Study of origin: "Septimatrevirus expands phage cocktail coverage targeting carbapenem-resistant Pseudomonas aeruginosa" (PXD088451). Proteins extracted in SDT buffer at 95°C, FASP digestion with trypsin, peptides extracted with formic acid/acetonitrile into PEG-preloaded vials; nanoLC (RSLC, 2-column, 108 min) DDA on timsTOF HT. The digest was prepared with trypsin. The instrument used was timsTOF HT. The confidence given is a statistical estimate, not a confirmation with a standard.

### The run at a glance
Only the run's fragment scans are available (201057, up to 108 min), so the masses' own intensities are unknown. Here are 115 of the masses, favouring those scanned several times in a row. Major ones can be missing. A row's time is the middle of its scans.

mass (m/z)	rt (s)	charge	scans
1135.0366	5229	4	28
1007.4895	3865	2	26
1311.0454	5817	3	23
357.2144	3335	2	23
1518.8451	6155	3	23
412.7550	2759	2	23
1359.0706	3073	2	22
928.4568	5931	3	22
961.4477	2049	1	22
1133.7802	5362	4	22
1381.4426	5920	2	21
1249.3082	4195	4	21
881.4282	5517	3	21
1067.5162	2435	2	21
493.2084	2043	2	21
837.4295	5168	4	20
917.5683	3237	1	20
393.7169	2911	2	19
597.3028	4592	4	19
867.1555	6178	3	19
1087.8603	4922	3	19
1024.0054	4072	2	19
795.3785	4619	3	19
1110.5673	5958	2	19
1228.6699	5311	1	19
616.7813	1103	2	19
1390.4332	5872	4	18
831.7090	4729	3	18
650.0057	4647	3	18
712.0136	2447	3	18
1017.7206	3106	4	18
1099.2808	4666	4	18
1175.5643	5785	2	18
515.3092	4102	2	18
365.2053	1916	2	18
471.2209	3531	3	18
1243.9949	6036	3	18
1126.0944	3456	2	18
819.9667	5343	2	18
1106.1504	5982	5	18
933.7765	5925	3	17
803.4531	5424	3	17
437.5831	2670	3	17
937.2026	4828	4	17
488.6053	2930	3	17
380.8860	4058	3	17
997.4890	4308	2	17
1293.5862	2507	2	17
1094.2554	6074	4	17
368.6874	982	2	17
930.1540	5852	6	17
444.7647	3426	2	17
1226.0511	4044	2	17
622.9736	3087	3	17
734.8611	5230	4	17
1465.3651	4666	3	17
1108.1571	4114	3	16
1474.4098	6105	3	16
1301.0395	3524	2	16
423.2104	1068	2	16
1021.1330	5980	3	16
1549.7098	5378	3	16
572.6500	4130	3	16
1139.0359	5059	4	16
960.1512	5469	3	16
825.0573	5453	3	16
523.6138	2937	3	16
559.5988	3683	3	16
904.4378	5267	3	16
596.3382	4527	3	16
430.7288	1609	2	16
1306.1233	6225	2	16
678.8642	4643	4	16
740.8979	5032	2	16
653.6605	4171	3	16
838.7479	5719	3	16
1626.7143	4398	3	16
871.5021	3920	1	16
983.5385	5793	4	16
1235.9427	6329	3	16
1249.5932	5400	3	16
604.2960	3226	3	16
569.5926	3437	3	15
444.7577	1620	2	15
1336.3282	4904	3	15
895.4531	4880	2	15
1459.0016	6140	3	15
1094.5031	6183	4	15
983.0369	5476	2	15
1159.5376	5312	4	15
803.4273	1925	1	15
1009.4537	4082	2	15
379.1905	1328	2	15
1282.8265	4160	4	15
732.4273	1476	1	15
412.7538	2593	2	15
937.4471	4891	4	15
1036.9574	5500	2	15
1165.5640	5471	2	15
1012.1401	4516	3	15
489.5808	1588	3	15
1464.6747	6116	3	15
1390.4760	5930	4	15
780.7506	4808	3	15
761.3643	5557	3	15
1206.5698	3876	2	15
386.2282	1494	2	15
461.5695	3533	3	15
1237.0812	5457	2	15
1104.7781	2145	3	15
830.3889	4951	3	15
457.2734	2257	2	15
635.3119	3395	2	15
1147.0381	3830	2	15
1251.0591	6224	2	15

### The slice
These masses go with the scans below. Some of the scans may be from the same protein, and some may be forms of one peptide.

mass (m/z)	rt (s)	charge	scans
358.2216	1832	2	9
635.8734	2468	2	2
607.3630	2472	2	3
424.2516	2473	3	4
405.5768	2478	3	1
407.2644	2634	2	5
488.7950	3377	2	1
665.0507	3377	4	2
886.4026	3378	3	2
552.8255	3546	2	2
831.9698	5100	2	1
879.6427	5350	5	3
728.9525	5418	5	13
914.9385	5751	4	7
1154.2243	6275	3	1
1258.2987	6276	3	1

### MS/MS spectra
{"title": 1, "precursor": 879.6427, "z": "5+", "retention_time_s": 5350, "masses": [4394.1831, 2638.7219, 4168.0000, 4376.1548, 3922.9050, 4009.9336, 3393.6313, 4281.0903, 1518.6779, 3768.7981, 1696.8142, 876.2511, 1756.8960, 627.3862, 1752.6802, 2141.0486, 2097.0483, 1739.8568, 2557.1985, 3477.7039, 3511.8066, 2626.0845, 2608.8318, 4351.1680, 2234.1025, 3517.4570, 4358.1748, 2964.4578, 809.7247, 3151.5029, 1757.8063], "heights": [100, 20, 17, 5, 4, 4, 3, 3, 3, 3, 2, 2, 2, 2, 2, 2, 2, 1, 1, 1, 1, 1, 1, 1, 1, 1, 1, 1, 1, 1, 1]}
Putative peptide: LLGTSPK(cam)GFNATGEHETISYHEELESIQEHIFDPLLER (very weak, 15%); alternatively LLGTSPKGFNATGEH(cam)ETISYHEELESIQEHIFDPLLER (very weak, 5%); alternatively LLGTSPKGFNATGEHETISYH(cam)EELESIQEHIFDPLLER (very weak, 5%)
What each peak is (first sequence):
y_5: 627.3862
b_22+++: 809.7247
b_16: 1696.8142
y_17: 2097.0483
y_37++: 2141.0486
y_18: 2234.1025
y_24: 2964.4578
y_33: 3922.9050
y_34: 4009.9336
y_36: 4168.0000
y_37: 4281.0903
parent: 4394.1831

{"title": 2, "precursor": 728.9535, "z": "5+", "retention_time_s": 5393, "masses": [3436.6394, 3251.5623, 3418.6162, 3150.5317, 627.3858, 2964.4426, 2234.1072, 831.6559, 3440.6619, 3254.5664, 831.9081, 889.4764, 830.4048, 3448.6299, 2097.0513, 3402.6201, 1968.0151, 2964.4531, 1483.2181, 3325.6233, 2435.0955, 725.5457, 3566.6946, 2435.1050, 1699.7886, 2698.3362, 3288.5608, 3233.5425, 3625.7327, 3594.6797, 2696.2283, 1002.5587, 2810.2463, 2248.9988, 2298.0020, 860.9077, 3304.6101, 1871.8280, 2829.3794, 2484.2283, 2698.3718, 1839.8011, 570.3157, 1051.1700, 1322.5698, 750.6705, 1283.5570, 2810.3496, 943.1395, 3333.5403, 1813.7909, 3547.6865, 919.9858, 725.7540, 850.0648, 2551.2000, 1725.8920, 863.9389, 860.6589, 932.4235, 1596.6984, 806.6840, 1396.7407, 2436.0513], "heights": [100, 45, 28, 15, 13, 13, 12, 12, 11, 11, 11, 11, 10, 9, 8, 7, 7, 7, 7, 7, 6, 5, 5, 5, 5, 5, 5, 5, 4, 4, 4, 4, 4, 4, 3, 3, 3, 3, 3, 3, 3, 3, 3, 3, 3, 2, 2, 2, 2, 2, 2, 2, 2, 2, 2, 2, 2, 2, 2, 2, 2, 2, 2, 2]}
Putative peptide: GFNATGEHETISYHEELESIQEHIFDPLLER (very strong, 99%)
What each peak is:
y_9++: 570.3157
y_5: 627.3858
parent-NH3^5: 725.5457
y_7: 889.4764
y_15++: 919.9858
y_23+++: 943.1395
y_8: 1002.5587
y_11: 1396.7407
y_14: 1725.8920
y_16: 1968.0151
y_17: 2097.0513
y_18: 2234.1072
y_20: 2484.2283
y_22: 2698.3362
y_23-NH3: 2810.3496
y_24: 2964.4426
y_26: 3150.5317
y_27-H2O: 3233.5425
y_27: 3251.5623
y_28-H2O: 3304.6101
y_29-H2O: 3418.6162
y_29: 3436.6394
b_30-H2O: 3448.6299
y_30-NH3: 3566.6946

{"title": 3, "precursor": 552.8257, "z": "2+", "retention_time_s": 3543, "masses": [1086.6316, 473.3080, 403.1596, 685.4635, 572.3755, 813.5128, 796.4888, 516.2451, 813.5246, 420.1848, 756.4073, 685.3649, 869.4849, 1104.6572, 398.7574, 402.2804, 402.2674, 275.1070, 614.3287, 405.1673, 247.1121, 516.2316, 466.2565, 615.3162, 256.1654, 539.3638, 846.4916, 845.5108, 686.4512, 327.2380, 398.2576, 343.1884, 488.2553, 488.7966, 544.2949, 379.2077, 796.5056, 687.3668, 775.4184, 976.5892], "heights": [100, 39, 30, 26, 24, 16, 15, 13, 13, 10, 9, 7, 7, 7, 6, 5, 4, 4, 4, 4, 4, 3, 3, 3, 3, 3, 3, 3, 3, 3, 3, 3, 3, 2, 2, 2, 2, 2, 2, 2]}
Putative peptide: QYQLVAAIAK (very strong, 99%)
What each peak is:
AAI internal: 256.1654
b_2-NH3: 275.1070
y_8-NH3++: 398.7574
y_4: 402.2674
b_3-NH3: 403.1596
b_3: 420.1848
y_5: 473.3080
y_9++: 488.7966
b_4-NH3: 516.2451
y_6: 572.3755
b_5-H2O: 614.3287
b_5-NH3: 615.3162
b_6-H2O: 685.3649
y_7: 685.4635
b_7-H2O: 756.4073
y_8-NH3: 796.4888
y_8: 813.5246
b_8-H2O: 869.4849
y_9: 976.5892

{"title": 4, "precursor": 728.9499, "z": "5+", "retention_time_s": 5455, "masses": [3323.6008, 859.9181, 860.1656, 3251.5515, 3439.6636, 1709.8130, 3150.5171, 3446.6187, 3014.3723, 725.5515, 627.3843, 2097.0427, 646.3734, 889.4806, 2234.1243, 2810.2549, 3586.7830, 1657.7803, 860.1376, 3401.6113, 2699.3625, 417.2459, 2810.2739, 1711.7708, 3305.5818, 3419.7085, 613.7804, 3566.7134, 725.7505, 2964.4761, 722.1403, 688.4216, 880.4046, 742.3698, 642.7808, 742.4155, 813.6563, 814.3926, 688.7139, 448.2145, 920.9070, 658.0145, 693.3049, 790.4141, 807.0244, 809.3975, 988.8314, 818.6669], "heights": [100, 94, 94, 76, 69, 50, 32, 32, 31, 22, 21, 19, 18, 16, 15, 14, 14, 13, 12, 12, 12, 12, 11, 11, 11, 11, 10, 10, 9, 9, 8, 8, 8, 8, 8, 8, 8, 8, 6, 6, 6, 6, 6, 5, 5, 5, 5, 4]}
The same precursor as scan 2. The peaks in common include scan 2's y_5, y_7, y_17, y_18, y_24, y_26 and y_27.
Putative peptide: GFNATGEHETISYHEELESIQEHIFDPLLER (strong, 90%)
What each peak is:
y_3: 417.2459
b_12-H2O++: 613.7804
y_5: 627.3843
parent-NH3^5: 725.5515
parent-NH3^5 isotope: 725.7505
y_6: 742.4155
y_13-NH3++: 790.4141
b_23+++: 880.4046
y_7: 889.4806
y_24+++: 988.8314
y_29-H2O++: 1709.8130
y_17: 2097.0427
y_18: 2234.1243
y_24: 2964.4761
b_26: 3014.3723
y_26: 3150.5171
y_27: 3251.5515
y_28-NH3: 3305.5818
y_30-NH3: 3566.7134

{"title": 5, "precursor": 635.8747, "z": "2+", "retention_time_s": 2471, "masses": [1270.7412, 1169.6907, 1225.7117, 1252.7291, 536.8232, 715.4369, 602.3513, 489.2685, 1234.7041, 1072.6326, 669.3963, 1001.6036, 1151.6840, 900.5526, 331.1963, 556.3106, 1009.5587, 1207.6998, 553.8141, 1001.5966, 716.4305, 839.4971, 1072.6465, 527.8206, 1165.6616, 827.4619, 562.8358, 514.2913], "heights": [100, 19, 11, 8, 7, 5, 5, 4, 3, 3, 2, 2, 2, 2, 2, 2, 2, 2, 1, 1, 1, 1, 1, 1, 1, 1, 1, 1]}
Putative peptide: TPATK(cam)LLGTSPK (strong, 90%)
What each peak is:
y_3: 331.1963
y_5: 489.2685
b_10++: 514.2913
y_10-H2O++: 527.8206
y_10++: 536.8232
b_11-H2O++: 553.8141
b_5: 556.3106
y_6: 602.3513
b_6: 669.3963
y_7: 715.4369
b_8: 839.4971
y_8: 900.5526
y_9: 1001.5966
b_10-H2O: 1009.5587
y_10: 1072.6326
y_11-H2O: 1151.6840
y_11: 1169.6907
parent: 1270.7412

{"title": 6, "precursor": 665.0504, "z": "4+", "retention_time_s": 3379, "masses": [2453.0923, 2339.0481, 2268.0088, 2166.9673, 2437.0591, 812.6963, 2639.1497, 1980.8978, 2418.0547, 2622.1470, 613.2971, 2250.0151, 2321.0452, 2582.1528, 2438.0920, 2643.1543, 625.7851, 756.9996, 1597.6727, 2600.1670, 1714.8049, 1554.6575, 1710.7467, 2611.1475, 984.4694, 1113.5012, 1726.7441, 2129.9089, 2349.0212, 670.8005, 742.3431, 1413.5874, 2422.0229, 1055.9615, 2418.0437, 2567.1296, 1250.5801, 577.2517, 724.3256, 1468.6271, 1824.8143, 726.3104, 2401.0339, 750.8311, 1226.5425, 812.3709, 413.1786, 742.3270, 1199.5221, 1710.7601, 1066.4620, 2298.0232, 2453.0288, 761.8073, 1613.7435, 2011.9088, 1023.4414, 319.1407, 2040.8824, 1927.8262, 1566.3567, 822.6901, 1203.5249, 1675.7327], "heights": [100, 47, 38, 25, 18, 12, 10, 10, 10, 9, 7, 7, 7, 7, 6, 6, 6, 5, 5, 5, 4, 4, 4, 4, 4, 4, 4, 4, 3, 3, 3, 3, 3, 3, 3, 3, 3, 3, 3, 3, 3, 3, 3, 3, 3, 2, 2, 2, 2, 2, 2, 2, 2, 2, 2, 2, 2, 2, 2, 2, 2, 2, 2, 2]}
Against scan 4, the neutral mass is about 983.54 Da lighter. Shifted by that mass: scan 4's y_17 to 1113.5012 (y_9 here), y_18 to 1250.5801 (y_10 here), y_24 to 1980.8978 (y_16 here), y_26 to 2166.9673 (y_18 here), y_27 to 2268.0088 (y_19 here).
Putative peptide: GFNATGEHETISYHEELESIQEH (very strong, 99%)
What each peak is:
b_3: 319.1407
y_3: 413.1786
y_5: 613.2971
y_10++: 625.7851
y_6-H2O: 724.3256
y_12-NH3++: 742.3270
y_6: 742.3431
y_12++: 750.8311
y_8: 984.4694
b_19++: 1066.4620
y_9: 1113.5012
b_12-H2O: 1226.5425
y_10: 1250.5801
y_13: 1613.7435
y_14: 1714.8049
y_16: 1980.8978
y_18: 2166.9673
y_19-H2O: 2250.0151
y_19: 2268.0088
y_20-H2O: 2321.0452
y_20: 2339.0481
y_21: 2453.0923
y_22-H2O: 2582.1528
y_22: 2600.1670

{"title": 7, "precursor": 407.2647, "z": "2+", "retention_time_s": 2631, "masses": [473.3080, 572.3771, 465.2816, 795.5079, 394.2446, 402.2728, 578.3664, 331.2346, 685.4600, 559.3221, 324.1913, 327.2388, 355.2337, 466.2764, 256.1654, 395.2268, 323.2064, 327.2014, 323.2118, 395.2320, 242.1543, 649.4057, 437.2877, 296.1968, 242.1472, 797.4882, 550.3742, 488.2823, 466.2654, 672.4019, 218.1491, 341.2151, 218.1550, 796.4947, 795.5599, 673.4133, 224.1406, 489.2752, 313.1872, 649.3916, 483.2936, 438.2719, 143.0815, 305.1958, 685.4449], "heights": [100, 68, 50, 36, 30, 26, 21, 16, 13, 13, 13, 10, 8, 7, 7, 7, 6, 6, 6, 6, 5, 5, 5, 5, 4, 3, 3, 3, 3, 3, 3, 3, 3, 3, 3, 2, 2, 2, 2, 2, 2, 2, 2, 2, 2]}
Compared with scan 3, the neutral mass is about 291.12 Da lighter. Shared peaks include scan 3's y_4, y_5, y_6 and y_7.
Putative peptide: QLVAAIAK (very strong, 99%)
What each peak is:
AA internal: 143.0815
y_2: 218.1491
b_2-H2O: 224.1406
b_2: 242.1472
AAI internal: 256.1654
b_3-H2O: 323.2064
b_3-NH3: 324.1913
AAIA internal: 327.2014
y_3: 331.2346
b_3: 341.2151
LVAA internal: 355.2337
b_4-H2O: 394.2446
b_4-NH3: 395.2268
y_4: 402.2728
b_5-H2O: 465.2816
b_5-NH3: 466.2654
y_5: 473.3080
b_5: 483.2936
y_6: 572.3771
b_6-H2O: 578.3664
b_7-H2O: 649.4057
y_7: 685.4600

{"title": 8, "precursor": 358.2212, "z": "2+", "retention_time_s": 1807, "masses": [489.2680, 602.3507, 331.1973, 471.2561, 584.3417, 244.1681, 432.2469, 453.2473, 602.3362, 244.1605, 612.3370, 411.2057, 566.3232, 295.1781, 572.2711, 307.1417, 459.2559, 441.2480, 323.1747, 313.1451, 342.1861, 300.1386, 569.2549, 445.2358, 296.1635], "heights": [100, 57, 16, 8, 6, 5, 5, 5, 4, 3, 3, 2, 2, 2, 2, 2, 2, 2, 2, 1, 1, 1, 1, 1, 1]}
Against scan 5, the neutral mass is about 555.31 Da lighter. The peaks in common include scan 5's y_3, y_5 and y_6.
Putative peptide: LLGTSPK (very strong, 99%)
What each peak is:
y_2: 244.1681
y_3: 331.1973
y_4: 432.2469
y_5-H2O: 471.2561
y_5: 489.2680
y_6-H2O: 584.3417
y_6: 602.3507

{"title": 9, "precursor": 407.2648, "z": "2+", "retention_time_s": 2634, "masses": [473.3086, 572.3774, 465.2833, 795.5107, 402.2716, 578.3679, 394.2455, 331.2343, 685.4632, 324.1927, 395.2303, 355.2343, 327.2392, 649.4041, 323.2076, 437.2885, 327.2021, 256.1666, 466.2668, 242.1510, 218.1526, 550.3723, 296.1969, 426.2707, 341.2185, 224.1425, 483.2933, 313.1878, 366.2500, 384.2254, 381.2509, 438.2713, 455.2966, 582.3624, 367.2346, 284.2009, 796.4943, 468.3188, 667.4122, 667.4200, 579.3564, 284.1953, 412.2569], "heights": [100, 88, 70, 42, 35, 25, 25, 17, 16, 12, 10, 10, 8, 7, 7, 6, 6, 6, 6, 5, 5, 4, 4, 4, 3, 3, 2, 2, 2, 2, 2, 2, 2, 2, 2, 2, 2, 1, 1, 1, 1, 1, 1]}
Same precursor as scan 7 and at about the same time. Shared peaks include that scan's b_3, b_5, y_2, y_3, y_4, y_5, y_6 and y_7.
Putative peptide: QLVAAIAK (very strong, 99%)
What each peak is:
y_2: 218.1526
b_2-H2O: 224.1425
b_2: 242.1510
AAI internal: 256.1666
LVA internal: 284.1953
b_3-H2O: 323.2076
b_3-NH3: 324.1927
AAIA internal: 327.2021
y_3: 331.2343
b_3: 341.2185
LVAA internal: 355.2343
b_4-H2O: 394.2455
b_4-NH3: 395.2303
y_4: 402.2716
b_4: 412.2569
a_5: 455.2966
b_5-H2O: 465.2833
b_5-NH3: 466.2668
y_5: 473.3086
b_5: 483.2933
y_6: 572.3774
b_6-H2O: 578.3679
b_6-NH3: 579.3564
b_7-H2O: 649.4041
b_7: 667.4122
y_7: 685.4632

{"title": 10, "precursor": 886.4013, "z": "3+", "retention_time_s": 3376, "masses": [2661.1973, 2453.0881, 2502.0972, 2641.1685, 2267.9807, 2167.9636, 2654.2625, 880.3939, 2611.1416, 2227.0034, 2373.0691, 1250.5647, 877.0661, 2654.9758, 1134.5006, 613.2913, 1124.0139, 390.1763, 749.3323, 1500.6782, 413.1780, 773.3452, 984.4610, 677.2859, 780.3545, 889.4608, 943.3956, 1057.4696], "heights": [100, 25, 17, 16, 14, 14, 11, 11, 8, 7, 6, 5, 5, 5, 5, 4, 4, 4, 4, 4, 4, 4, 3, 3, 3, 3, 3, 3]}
Same neutral mass as scan 6, in a different charge state and at about the same time. Shared peaks include that scan's y_3, y_5, y_8, y_10, y_19 and y_21.
Putative peptide: GFNATGEHETISYHEELESIQEH (very strong, 99%)
What each peak is:
b_4: 390.1763
y_3: 413.1780
y_5: 613.2913
b_7: 677.2859
y_20+++: 780.3545
parent-H2O+++: 880.3939
b_9: 943.3956
y_8: 984.4610
b_19-H2O++: 1057.4696
y_19++: 1134.5006
y_10: 1250.5647
y_12: 1500.6782
b_20-H2O: 2227.0034
y_19: 2267.9807
b_21: 2373.0691
y_21: 2453.0881
b_22: 2502.0972

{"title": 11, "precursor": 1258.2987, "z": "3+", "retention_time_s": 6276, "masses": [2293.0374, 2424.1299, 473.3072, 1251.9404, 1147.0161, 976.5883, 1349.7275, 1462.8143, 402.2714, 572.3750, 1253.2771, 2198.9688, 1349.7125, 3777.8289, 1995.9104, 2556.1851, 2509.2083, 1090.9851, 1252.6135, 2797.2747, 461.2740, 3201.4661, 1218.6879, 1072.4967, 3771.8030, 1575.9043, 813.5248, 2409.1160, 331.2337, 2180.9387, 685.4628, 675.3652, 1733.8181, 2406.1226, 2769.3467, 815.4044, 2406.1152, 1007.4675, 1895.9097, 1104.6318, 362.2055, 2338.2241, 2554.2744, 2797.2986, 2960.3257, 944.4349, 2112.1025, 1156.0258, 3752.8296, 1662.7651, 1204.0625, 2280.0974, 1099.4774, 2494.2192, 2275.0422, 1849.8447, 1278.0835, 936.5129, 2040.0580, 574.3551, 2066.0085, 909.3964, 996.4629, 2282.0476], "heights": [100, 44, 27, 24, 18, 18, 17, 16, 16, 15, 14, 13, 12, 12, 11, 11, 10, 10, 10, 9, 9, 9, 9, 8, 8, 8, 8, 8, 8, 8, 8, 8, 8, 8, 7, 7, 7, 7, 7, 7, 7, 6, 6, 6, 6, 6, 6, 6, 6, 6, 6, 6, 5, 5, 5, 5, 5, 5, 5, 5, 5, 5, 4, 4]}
Compared with scan 3, the neutral mass is about 2668.24 Da heavier. Shared peaks include scan 3's y_4, y_5, y_6, y_7, y_8 and y_9.
Putative peptide: VLGIDEGMEQFDTNLADFDSIIMNQYQLVAAIAK (very strong, 99%)
What each peak is:
y_3: 331.2337
y_4: 402.2714
y_5: 473.3072
y_6: 572.3750
y_12++: 675.3652
y_7: 685.4628
y_8: 813.5248
b_8: 815.4044
b_9: 944.4349
y_9: 976.5883
b_10: 1072.4967
y_10: 1104.6318
y_11: 1218.6879
parent-NH3+++: 1252.6135
y_12: 1349.7275
y_13: 1462.8143
y_14: 1575.9043
b_15: 1662.7651
b_16: 1733.8181
b_18: 1995.9104
y_18: 2040.0580
b_20-NH3: 2180.9387
b_21-H2O: 2293.0374
y_21: 2338.2241
b_22-H2O: 2406.1152
b_22: 2424.1299
y_23: 2554.2744
b_25: 2797.2747
b_26: 2960.3257
b_28: 3201.4661

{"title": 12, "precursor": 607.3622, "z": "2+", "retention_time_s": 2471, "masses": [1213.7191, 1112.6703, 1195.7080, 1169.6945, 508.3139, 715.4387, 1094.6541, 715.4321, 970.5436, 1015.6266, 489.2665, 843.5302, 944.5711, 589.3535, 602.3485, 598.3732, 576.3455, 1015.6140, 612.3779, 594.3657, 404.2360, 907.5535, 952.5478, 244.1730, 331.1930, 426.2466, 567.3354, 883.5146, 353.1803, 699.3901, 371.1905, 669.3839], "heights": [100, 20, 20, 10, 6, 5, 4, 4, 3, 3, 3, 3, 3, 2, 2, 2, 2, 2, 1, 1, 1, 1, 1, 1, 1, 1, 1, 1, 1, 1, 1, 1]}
Compared with scan 5, the neutral mass is about 57.02 Da lighter. Shared peaks include that scan's y_3, y_5, y_6 and y_7. Moved by the same mass, divided by the ion's charge: scan 5's b_6 to 612.3779, y_8 to 843.5302, y_9 to 944.5711, y_10 to 1015.6140, y_10++ to 508.3139.
Putative peptide: TPATKLLGTSPK (very strong, 99%)
What each peak is:
y_3: 331.1930
b_4-H2O: 353.1803
b_4: 371.1905
y_5: 489.2665
y_10++: 508.3139
b_6-H2O: 594.3657
y_6: 602.3485
b_6: 612.3779
y_7: 715.4321
y_8: 843.5302
b_9: 883.5146
y_9: 944.5711
b_10-H2O: 952.5478
b_10: 970.5436
y_10: 1015.6140
y_11-H2O: 1094.6541
y_11: 1112.6703

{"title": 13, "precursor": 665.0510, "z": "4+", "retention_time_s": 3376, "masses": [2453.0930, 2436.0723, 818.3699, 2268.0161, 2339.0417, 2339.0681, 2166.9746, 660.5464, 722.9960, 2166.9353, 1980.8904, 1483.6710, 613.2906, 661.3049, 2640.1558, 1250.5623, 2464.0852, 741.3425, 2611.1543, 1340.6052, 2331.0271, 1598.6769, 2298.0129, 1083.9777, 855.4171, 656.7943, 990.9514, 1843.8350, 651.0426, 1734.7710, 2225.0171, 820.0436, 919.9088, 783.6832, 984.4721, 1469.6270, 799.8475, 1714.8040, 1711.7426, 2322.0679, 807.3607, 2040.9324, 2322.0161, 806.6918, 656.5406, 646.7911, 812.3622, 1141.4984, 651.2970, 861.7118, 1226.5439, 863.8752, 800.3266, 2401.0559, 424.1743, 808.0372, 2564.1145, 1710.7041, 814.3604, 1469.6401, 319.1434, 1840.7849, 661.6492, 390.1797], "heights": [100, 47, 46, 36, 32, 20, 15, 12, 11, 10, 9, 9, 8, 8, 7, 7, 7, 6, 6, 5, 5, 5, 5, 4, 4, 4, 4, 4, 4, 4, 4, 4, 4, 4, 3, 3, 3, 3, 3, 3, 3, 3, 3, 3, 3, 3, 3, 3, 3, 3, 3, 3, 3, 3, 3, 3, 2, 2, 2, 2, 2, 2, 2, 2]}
The same precursor as scan 6 and at about the same time. The peaks in common include scan 6's y_8, y_10, y_14, y_16, y_18, y_19, y_20 and y_21.
Putative peptide: GFNATGEHETISYHEELESIQEH (very strong, 99%)
What each peak is:
b_3: 319.1434
b_4: 390.1797
y_5: 613.2906
parent-H2O++++: 660.5464
y_18+++: 722.9960
y_13++: 807.3607
b_8: 814.3604
y_21+++: 818.3699
y_7: 855.4171
y_8: 984.4721
y_16++: 990.9514
y_18++: 1083.9777
b_12-H2O: 1226.5439
y_10: 1250.5623
y_14: 1714.8040
y_15: 1843.8350
y_16: 1980.8904
y_18: 2166.9746
y_19: 2268.0161
y_20-NH3: 2322.0161
y_20: 2339.0417
y_21-NH3: 2436.0723
y_21: 2453.0930

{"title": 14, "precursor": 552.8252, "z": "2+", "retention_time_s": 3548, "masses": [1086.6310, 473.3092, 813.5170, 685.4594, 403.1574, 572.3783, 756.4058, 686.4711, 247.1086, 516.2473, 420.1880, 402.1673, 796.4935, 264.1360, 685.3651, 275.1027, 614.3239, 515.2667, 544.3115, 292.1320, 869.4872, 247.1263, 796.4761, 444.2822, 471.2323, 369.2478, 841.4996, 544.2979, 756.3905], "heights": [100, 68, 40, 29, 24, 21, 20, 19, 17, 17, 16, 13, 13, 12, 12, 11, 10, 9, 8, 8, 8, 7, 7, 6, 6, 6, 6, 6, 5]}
The same precursor as scan 3 and at about the same time. Shared peaks include scan 3's b_3, y_5, y_6, y_7 and y_8.
Putative peptide: QYQLVAAIAK (strong, 90%)
What each peak is:
a_2: 264.1360
b_2-NH3: 275.1027
b_2: 292.1320
b_3-NH3: 403.1574
b_3: 420.1880
y_5: 473.3092
b_4-H2O: 515.2667
b_4-NH3: 516.2473
parent-NH3++: 544.3115
y_6: 572.3783
b_5-H2O: 614.3239
b_6-H2O: 685.3651
y_7: 685.4594
b_7-H2O: 756.4058
y_8-NH3: 796.4935
y_8: 813.5170
b_8-H2O: 869.4872

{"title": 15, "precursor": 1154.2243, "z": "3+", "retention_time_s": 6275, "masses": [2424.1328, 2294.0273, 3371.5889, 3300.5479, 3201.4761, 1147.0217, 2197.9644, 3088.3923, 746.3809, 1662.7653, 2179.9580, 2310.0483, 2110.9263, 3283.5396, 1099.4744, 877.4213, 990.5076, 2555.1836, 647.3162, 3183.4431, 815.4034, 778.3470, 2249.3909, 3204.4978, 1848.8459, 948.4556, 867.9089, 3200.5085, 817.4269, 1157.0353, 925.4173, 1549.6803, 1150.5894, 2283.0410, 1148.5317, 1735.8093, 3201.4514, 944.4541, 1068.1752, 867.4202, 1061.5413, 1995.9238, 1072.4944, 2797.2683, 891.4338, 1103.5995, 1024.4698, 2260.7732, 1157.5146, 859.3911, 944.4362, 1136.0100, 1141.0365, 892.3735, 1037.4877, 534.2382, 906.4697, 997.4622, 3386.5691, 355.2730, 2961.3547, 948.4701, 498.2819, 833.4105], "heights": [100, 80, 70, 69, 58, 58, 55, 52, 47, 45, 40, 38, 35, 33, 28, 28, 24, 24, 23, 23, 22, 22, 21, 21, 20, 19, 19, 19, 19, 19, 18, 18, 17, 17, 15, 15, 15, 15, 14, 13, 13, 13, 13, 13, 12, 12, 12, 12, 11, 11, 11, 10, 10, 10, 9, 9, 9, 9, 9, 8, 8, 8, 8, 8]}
Against scan 11, this peptide measures about 312.22 Da lighter. Recurring here: scan 11's b_8, b_9, b_10, b_15, b_18, b_22, b_25 and b_28. Moved by the same mass: that scan's y_11 to 906.4697 (y_8 here), y_13 to 1150.5894 (y_10 here).
Putative peptide: VLGIDEGMEQFDTNLADFDSIIMNQYQLVAA (very strong, 99%)
What each peak is:
b_8: 815.4034
y_8: 906.4697
b_9: 944.4362
b_10: 1072.4944
parent-NH3+++: 1148.5317
y_10: 1150.5894
b_14: 1549.6803
b_15: 1662.7653
b_17: 1848.8459
b_18: 1995.9238
b_19: 2110.9263
b_20-H2O: 2179.9580
b_20: 2197.9644
b_21-NH3: 2294.0273
b_22: 2424.1328
b_23: 2555.1836
b_25: 2797.2683
b_27: 3088.3923
b_28-H2O: 3183.4431
b_28: 3201.4761
b_29-NH3: 3283.5396
b_29: 3300.5479
b_30: 3371.5889

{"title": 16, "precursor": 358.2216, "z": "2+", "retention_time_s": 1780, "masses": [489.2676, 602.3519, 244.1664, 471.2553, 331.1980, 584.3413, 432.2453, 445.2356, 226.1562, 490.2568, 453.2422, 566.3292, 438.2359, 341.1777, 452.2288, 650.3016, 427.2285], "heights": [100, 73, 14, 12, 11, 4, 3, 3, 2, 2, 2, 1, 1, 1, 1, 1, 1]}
Same precursor as scan 8 and at about the same time. Shared peaks include that scan's y_2, y_3, y_4, y_5 and y_6.
Putative peptide: LLGTSPK (very strong, 99%)
What each peak is:
y_2-H2O: 226.1562
y_2: 244.1664
y_3: 331.1980
y_4: 432.2453
y_5-H2O: 471.2553
y_5: 489.2676
y_6-H2O: 584.3413
y_6: 602.3519

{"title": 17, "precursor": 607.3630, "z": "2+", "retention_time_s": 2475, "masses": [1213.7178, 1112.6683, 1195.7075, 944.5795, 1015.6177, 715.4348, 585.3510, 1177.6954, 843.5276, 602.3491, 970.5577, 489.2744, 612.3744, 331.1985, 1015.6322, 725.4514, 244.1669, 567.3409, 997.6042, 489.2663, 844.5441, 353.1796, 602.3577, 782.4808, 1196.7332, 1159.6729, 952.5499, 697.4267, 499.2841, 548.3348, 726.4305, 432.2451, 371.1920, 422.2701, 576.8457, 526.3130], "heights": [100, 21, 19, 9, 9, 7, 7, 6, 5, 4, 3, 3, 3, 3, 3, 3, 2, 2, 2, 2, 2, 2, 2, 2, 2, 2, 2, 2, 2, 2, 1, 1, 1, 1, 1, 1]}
Same precursor as scan 12 and at about the same time. The peaks in common include that scan's y_3, y_5, y_6, y_7, y_8, y_9, y_10 and y_11.
Putative peptide: TPATKLLGTSPK (very strong, 99%)
What each peak is:
y_2: 244.1669
y_3: 331.1985
b_4-H2O: 353.1796
b_4: 371.1920
y_8++: 422.2701
y_4: 432.2451
y_5: 489.2663
b_5: 499.2841
y_6: 602.3491
b_6: 612.3744
y_7-H2O: 697.4267
y_7: 715.4348
b_7: 725.4514
b_8: 782.4808
y_8: 843.5276
y_9: 944.5795
b_10-H2O: 952.5499
b_10: 970.5577
y_10-H2O: 997.6042
y_10: 1015.6177
y_11: 1112.6683
parent: 1213.7178

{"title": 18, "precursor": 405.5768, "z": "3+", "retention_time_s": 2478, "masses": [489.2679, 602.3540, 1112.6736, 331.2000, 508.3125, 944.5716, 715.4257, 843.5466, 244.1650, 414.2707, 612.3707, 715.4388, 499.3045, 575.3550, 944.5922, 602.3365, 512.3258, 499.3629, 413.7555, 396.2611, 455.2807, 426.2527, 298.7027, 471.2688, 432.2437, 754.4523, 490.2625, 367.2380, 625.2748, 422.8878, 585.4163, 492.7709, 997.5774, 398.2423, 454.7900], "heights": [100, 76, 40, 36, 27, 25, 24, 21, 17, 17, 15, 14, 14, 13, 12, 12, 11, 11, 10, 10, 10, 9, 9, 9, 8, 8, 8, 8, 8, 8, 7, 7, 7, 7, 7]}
Putative peptide: TPATKLLGTSPK isolated at M+1 (very strong, 99%)
What each peak is:
y_2: 244.1650
y_3: 331.2000
PATK internal: 398.2423
y_8-NH3++: 413.7555
ATKL internal: 414.2707
y_4: 432.2437
y_5: 489.2679
y_10-H2O++: 499.3045
y_10++: 508.3125
y_6: 602.3540
b_6: 612.3707
y_7: 715.4388
y_8: 843.5466
y_9: 944.5716
y_11: 1112.6736

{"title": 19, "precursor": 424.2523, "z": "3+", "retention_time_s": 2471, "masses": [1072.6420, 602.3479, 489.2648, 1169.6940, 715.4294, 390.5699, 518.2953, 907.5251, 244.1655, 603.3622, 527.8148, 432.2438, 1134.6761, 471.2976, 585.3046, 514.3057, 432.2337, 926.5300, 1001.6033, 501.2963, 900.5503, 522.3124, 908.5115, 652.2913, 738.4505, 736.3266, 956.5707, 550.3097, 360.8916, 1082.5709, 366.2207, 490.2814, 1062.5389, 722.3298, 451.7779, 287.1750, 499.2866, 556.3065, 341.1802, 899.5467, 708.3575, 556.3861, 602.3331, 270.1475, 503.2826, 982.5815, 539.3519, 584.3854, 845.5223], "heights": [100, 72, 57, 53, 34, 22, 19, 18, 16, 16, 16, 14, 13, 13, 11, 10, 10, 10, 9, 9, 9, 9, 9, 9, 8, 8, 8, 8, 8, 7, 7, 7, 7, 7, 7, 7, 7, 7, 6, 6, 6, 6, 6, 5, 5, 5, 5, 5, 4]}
Same neutral mass as scan 5, in a different charge state and at about the same time. Recurring here: that scan's b_5, y_5, y_6, y_7, y_8, y_9, y_10 and y_11.
Putative peptide: TPATK(cam)LLGTSPK (strong, 90%)
What each peak is:
y_2: 244.1655
b_3: 270.1475
y_11+++: 390.5699
y_4: 432.2438
y_5: 489.2648
y_9++: 501.2963
y_10-H2O++: 527.8148
b_5: 556.3065
y_6: 602.3479
y_7: 715.4294
y_8: 900.5503
y_9: 1001.6033
y_10: 1072.6420
y_11: 1169.6940

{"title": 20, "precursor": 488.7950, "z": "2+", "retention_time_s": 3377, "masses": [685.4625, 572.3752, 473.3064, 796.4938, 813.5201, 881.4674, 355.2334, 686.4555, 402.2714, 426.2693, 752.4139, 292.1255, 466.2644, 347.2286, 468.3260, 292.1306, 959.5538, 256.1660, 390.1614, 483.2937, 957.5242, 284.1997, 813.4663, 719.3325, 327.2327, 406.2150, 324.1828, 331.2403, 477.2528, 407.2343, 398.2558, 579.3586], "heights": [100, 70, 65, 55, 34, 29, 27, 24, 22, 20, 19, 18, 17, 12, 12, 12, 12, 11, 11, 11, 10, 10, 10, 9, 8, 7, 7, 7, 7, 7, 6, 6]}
Compared with scan 14, this peptide measures about 128.06 Da lighter. Recurring here: that scan's y_5, y_6, y_7 and y_8. Moved by the same mass: that scan's b_3 to 292.1306 (b_2 here).
Putative peptide: YQLVAAIAK (very strong, 99%)
What each peak is:
AAI internal: 256.1660
LVA internal: 284.1997
b_2: 292.1306
y_3: 331.2403
LVAA internal: 355.2334
y_4: 402.2714
y_5: 473.3064
y_6: 572.3752
y_7: 685.4625
y_8-NH3: 796.4938
b_8-NH3: 813.4663
y_8: 813.5201

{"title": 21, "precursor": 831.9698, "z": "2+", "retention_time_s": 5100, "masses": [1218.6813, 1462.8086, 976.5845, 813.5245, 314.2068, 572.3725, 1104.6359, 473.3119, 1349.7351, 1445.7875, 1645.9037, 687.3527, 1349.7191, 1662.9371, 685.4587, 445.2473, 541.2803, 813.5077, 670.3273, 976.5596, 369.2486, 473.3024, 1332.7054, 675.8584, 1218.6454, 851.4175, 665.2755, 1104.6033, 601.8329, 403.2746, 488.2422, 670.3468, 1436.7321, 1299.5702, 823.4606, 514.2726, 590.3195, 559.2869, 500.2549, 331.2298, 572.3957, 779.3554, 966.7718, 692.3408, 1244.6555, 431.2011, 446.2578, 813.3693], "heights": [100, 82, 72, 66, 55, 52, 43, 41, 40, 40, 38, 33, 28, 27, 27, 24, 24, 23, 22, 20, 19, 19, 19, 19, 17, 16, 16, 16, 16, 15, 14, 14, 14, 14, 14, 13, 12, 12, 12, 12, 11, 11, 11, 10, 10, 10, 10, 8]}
Relative to scan 3, the neutral mass is about 558.29 Da heavier. Recurring here: scan 3's y_5, y_6, y_7, y_8 and y_9.
Putative peptide: SIIMNQYQLVAAIAK (very strong, 99%)
What each peak is:
b_3: 314.2068
y_3: 331.2298
b_4: 445.2473
y_5: 473.3119
b_5-H2O: 541.2803
b_5: 559.2869
y_6: 572.3725
b_6-NH3: 670.3273
y_7: 685.4587
b_6: 687.3527
y_8: 813.5245
parent-NH3++: 823.4606
y_9: 976.5845
y_10: 1104.6359
y_11: 1218.6813
b_11-NH3: 1244.6555
b_12: 1332.7054
y_12: 1349.7191
b_13: 1445.7875
y_13: 1462.8086

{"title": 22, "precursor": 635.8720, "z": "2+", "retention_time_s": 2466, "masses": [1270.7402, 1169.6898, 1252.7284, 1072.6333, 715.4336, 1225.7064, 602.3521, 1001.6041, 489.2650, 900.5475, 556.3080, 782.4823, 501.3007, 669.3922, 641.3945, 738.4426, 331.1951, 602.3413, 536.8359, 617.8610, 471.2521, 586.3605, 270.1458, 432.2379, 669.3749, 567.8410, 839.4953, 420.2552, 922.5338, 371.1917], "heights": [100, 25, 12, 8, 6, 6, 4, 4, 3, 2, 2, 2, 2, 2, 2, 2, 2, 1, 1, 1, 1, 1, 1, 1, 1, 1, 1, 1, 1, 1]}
Same precursor as scan 5 and at about the same time. Recurring here: scan 5's y_3, y_5, y_6, y_7, y_8, y_9, y_10 and y_11.
Putative peptide: TPATK(cam)LLGTSPK (strong, 90%)
What each peak is:
b_3: 270.1458
y_3: 331.1951
b_4: 371.1917
b_8++: 420.2552
y_4: 432.2379
y_5-H2O: 471.2521
y_5: 489.2650
y_9++: 501.3007
b_5: 556.3080
y_6: 602.3521
a_6: 641.3945
b_6: 669.3922
y_7: 715.4336
b_7: 782.4823
b_8: 839.4953
y_8: 900.5475
b_9-H2O: 922.5338
y_9: 1001.6041
y_10: 1072.6333
y_11: 1169.6898
parent: 1270.7402

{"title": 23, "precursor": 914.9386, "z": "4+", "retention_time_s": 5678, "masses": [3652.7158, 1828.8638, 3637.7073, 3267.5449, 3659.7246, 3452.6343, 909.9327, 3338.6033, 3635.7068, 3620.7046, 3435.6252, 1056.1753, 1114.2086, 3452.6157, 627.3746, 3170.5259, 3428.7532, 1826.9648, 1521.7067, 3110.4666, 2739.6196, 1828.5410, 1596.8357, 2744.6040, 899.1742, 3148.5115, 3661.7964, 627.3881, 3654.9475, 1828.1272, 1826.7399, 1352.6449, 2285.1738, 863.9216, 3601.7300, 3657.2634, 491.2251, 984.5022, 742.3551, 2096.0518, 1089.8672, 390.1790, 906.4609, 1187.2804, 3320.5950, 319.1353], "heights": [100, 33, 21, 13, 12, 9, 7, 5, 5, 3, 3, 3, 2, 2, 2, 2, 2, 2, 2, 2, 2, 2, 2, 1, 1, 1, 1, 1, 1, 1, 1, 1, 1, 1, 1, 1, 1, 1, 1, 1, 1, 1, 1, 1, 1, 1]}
Putative peptide: GFNATGEH(ox)ETISYHEELESIQEHIFDPLLER (very weak, 20%); alternatively GFNATGEHETISYH(ox)EELESIQEHIFDPLLER (very weak, 20%)
What each peak is (first sequence):
b_3: 319.1353
b_4: 390.1790
b_5: 491.2251
y_5: 627.3881
y_16++: 984.5022
y_26+++: 1056.1753
y_27+++: 1089.8672
y_13: 1596.8357
parent++: 1828.8638
y_26-H2O: 3148.5115
y_27: 3267.5449
y_28-H2O: 3320.5950
y_28: 3338.6033
y_29-NH3: 3435.6252
y_29: 3452.6157

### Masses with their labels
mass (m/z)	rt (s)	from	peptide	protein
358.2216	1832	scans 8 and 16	LLGTSPK	Uncharacterized protein (A0A6M4B9T0)
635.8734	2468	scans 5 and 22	TPATK(cam)LLGTSPK	Uncharacterized protein (A0A6M4B9T0)
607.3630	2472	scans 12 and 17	TPATKLLGTSPK	Uncharacterized protein (A0A6M4B9T0)
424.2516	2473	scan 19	TPATK(cam)LLGTSPK	Uncharacterized protein (A0A6M4B9T0)
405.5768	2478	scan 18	TPATKLLGTSPK isolated at M+1	Uncharacterized protein (A0A6M4B9T0)
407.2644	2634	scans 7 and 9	QLVAAIAK	Uncharacterized protein (A0A6M4B9T0)
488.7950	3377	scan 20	YQLVAAIAK	Uncharacterized protein (A0A6M4B9T0)
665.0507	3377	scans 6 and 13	GFNATGEHETISYHEELESIQEH	Uncharacterized protein (A0A6M4B9T0)
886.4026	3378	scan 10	GFNATGEHETISYHEELESIQEH	Uncharacterized protein (A0A6M4B9T0)
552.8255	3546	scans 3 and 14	QYQLVAAIAK	Uncharacterized protein (A0A6M4B9T0)
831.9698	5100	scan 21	SIIMNQYQLVAAIAK	Uncharacterized protein (A0A6M4B9T0)
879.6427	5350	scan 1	LLGTSPK(cam)GFNATGEHETISYHEELESIQEHIFDPLLER (only a guess)	Uncharacterized protein (A0A6M4B9T0), if the peptide is right
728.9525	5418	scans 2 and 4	GFNATGEHETISYHEELESIQEHIFDPLLER	Uncharacterized protein (A0A6M4B9T0)
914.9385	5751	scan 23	GFNATGEH(ox)ETISYHEELESIQEHIFDPLLER (only a guess)	Uncharacterized protein (A0A6M4B9T0), if the peptide is right
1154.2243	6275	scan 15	VLGIDEGMEQFDTNLADFDSIIMNQYQLVAA	Uncharacterized protein (A0A6M4B9T0)
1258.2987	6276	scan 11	VLGIDEGMEQFDTNLADFDSIIMNQYQLVAAIAK	Uncharacterized protein (A0A6M4B9T0)

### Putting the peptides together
- Scans 2, 3, 4, 5, 6, 7, 8, 9, 10, 11, 12, 13, 14, 15, 16, 17, 18, 19, 20, 21 and 22: 10 peptides of Uncharacterized protein (A0A6M4B9T0, Pseudomonas phage Epa15). These scans cover residues 341-417 of its 765 residues. Scans 1 and 23 may belong here too.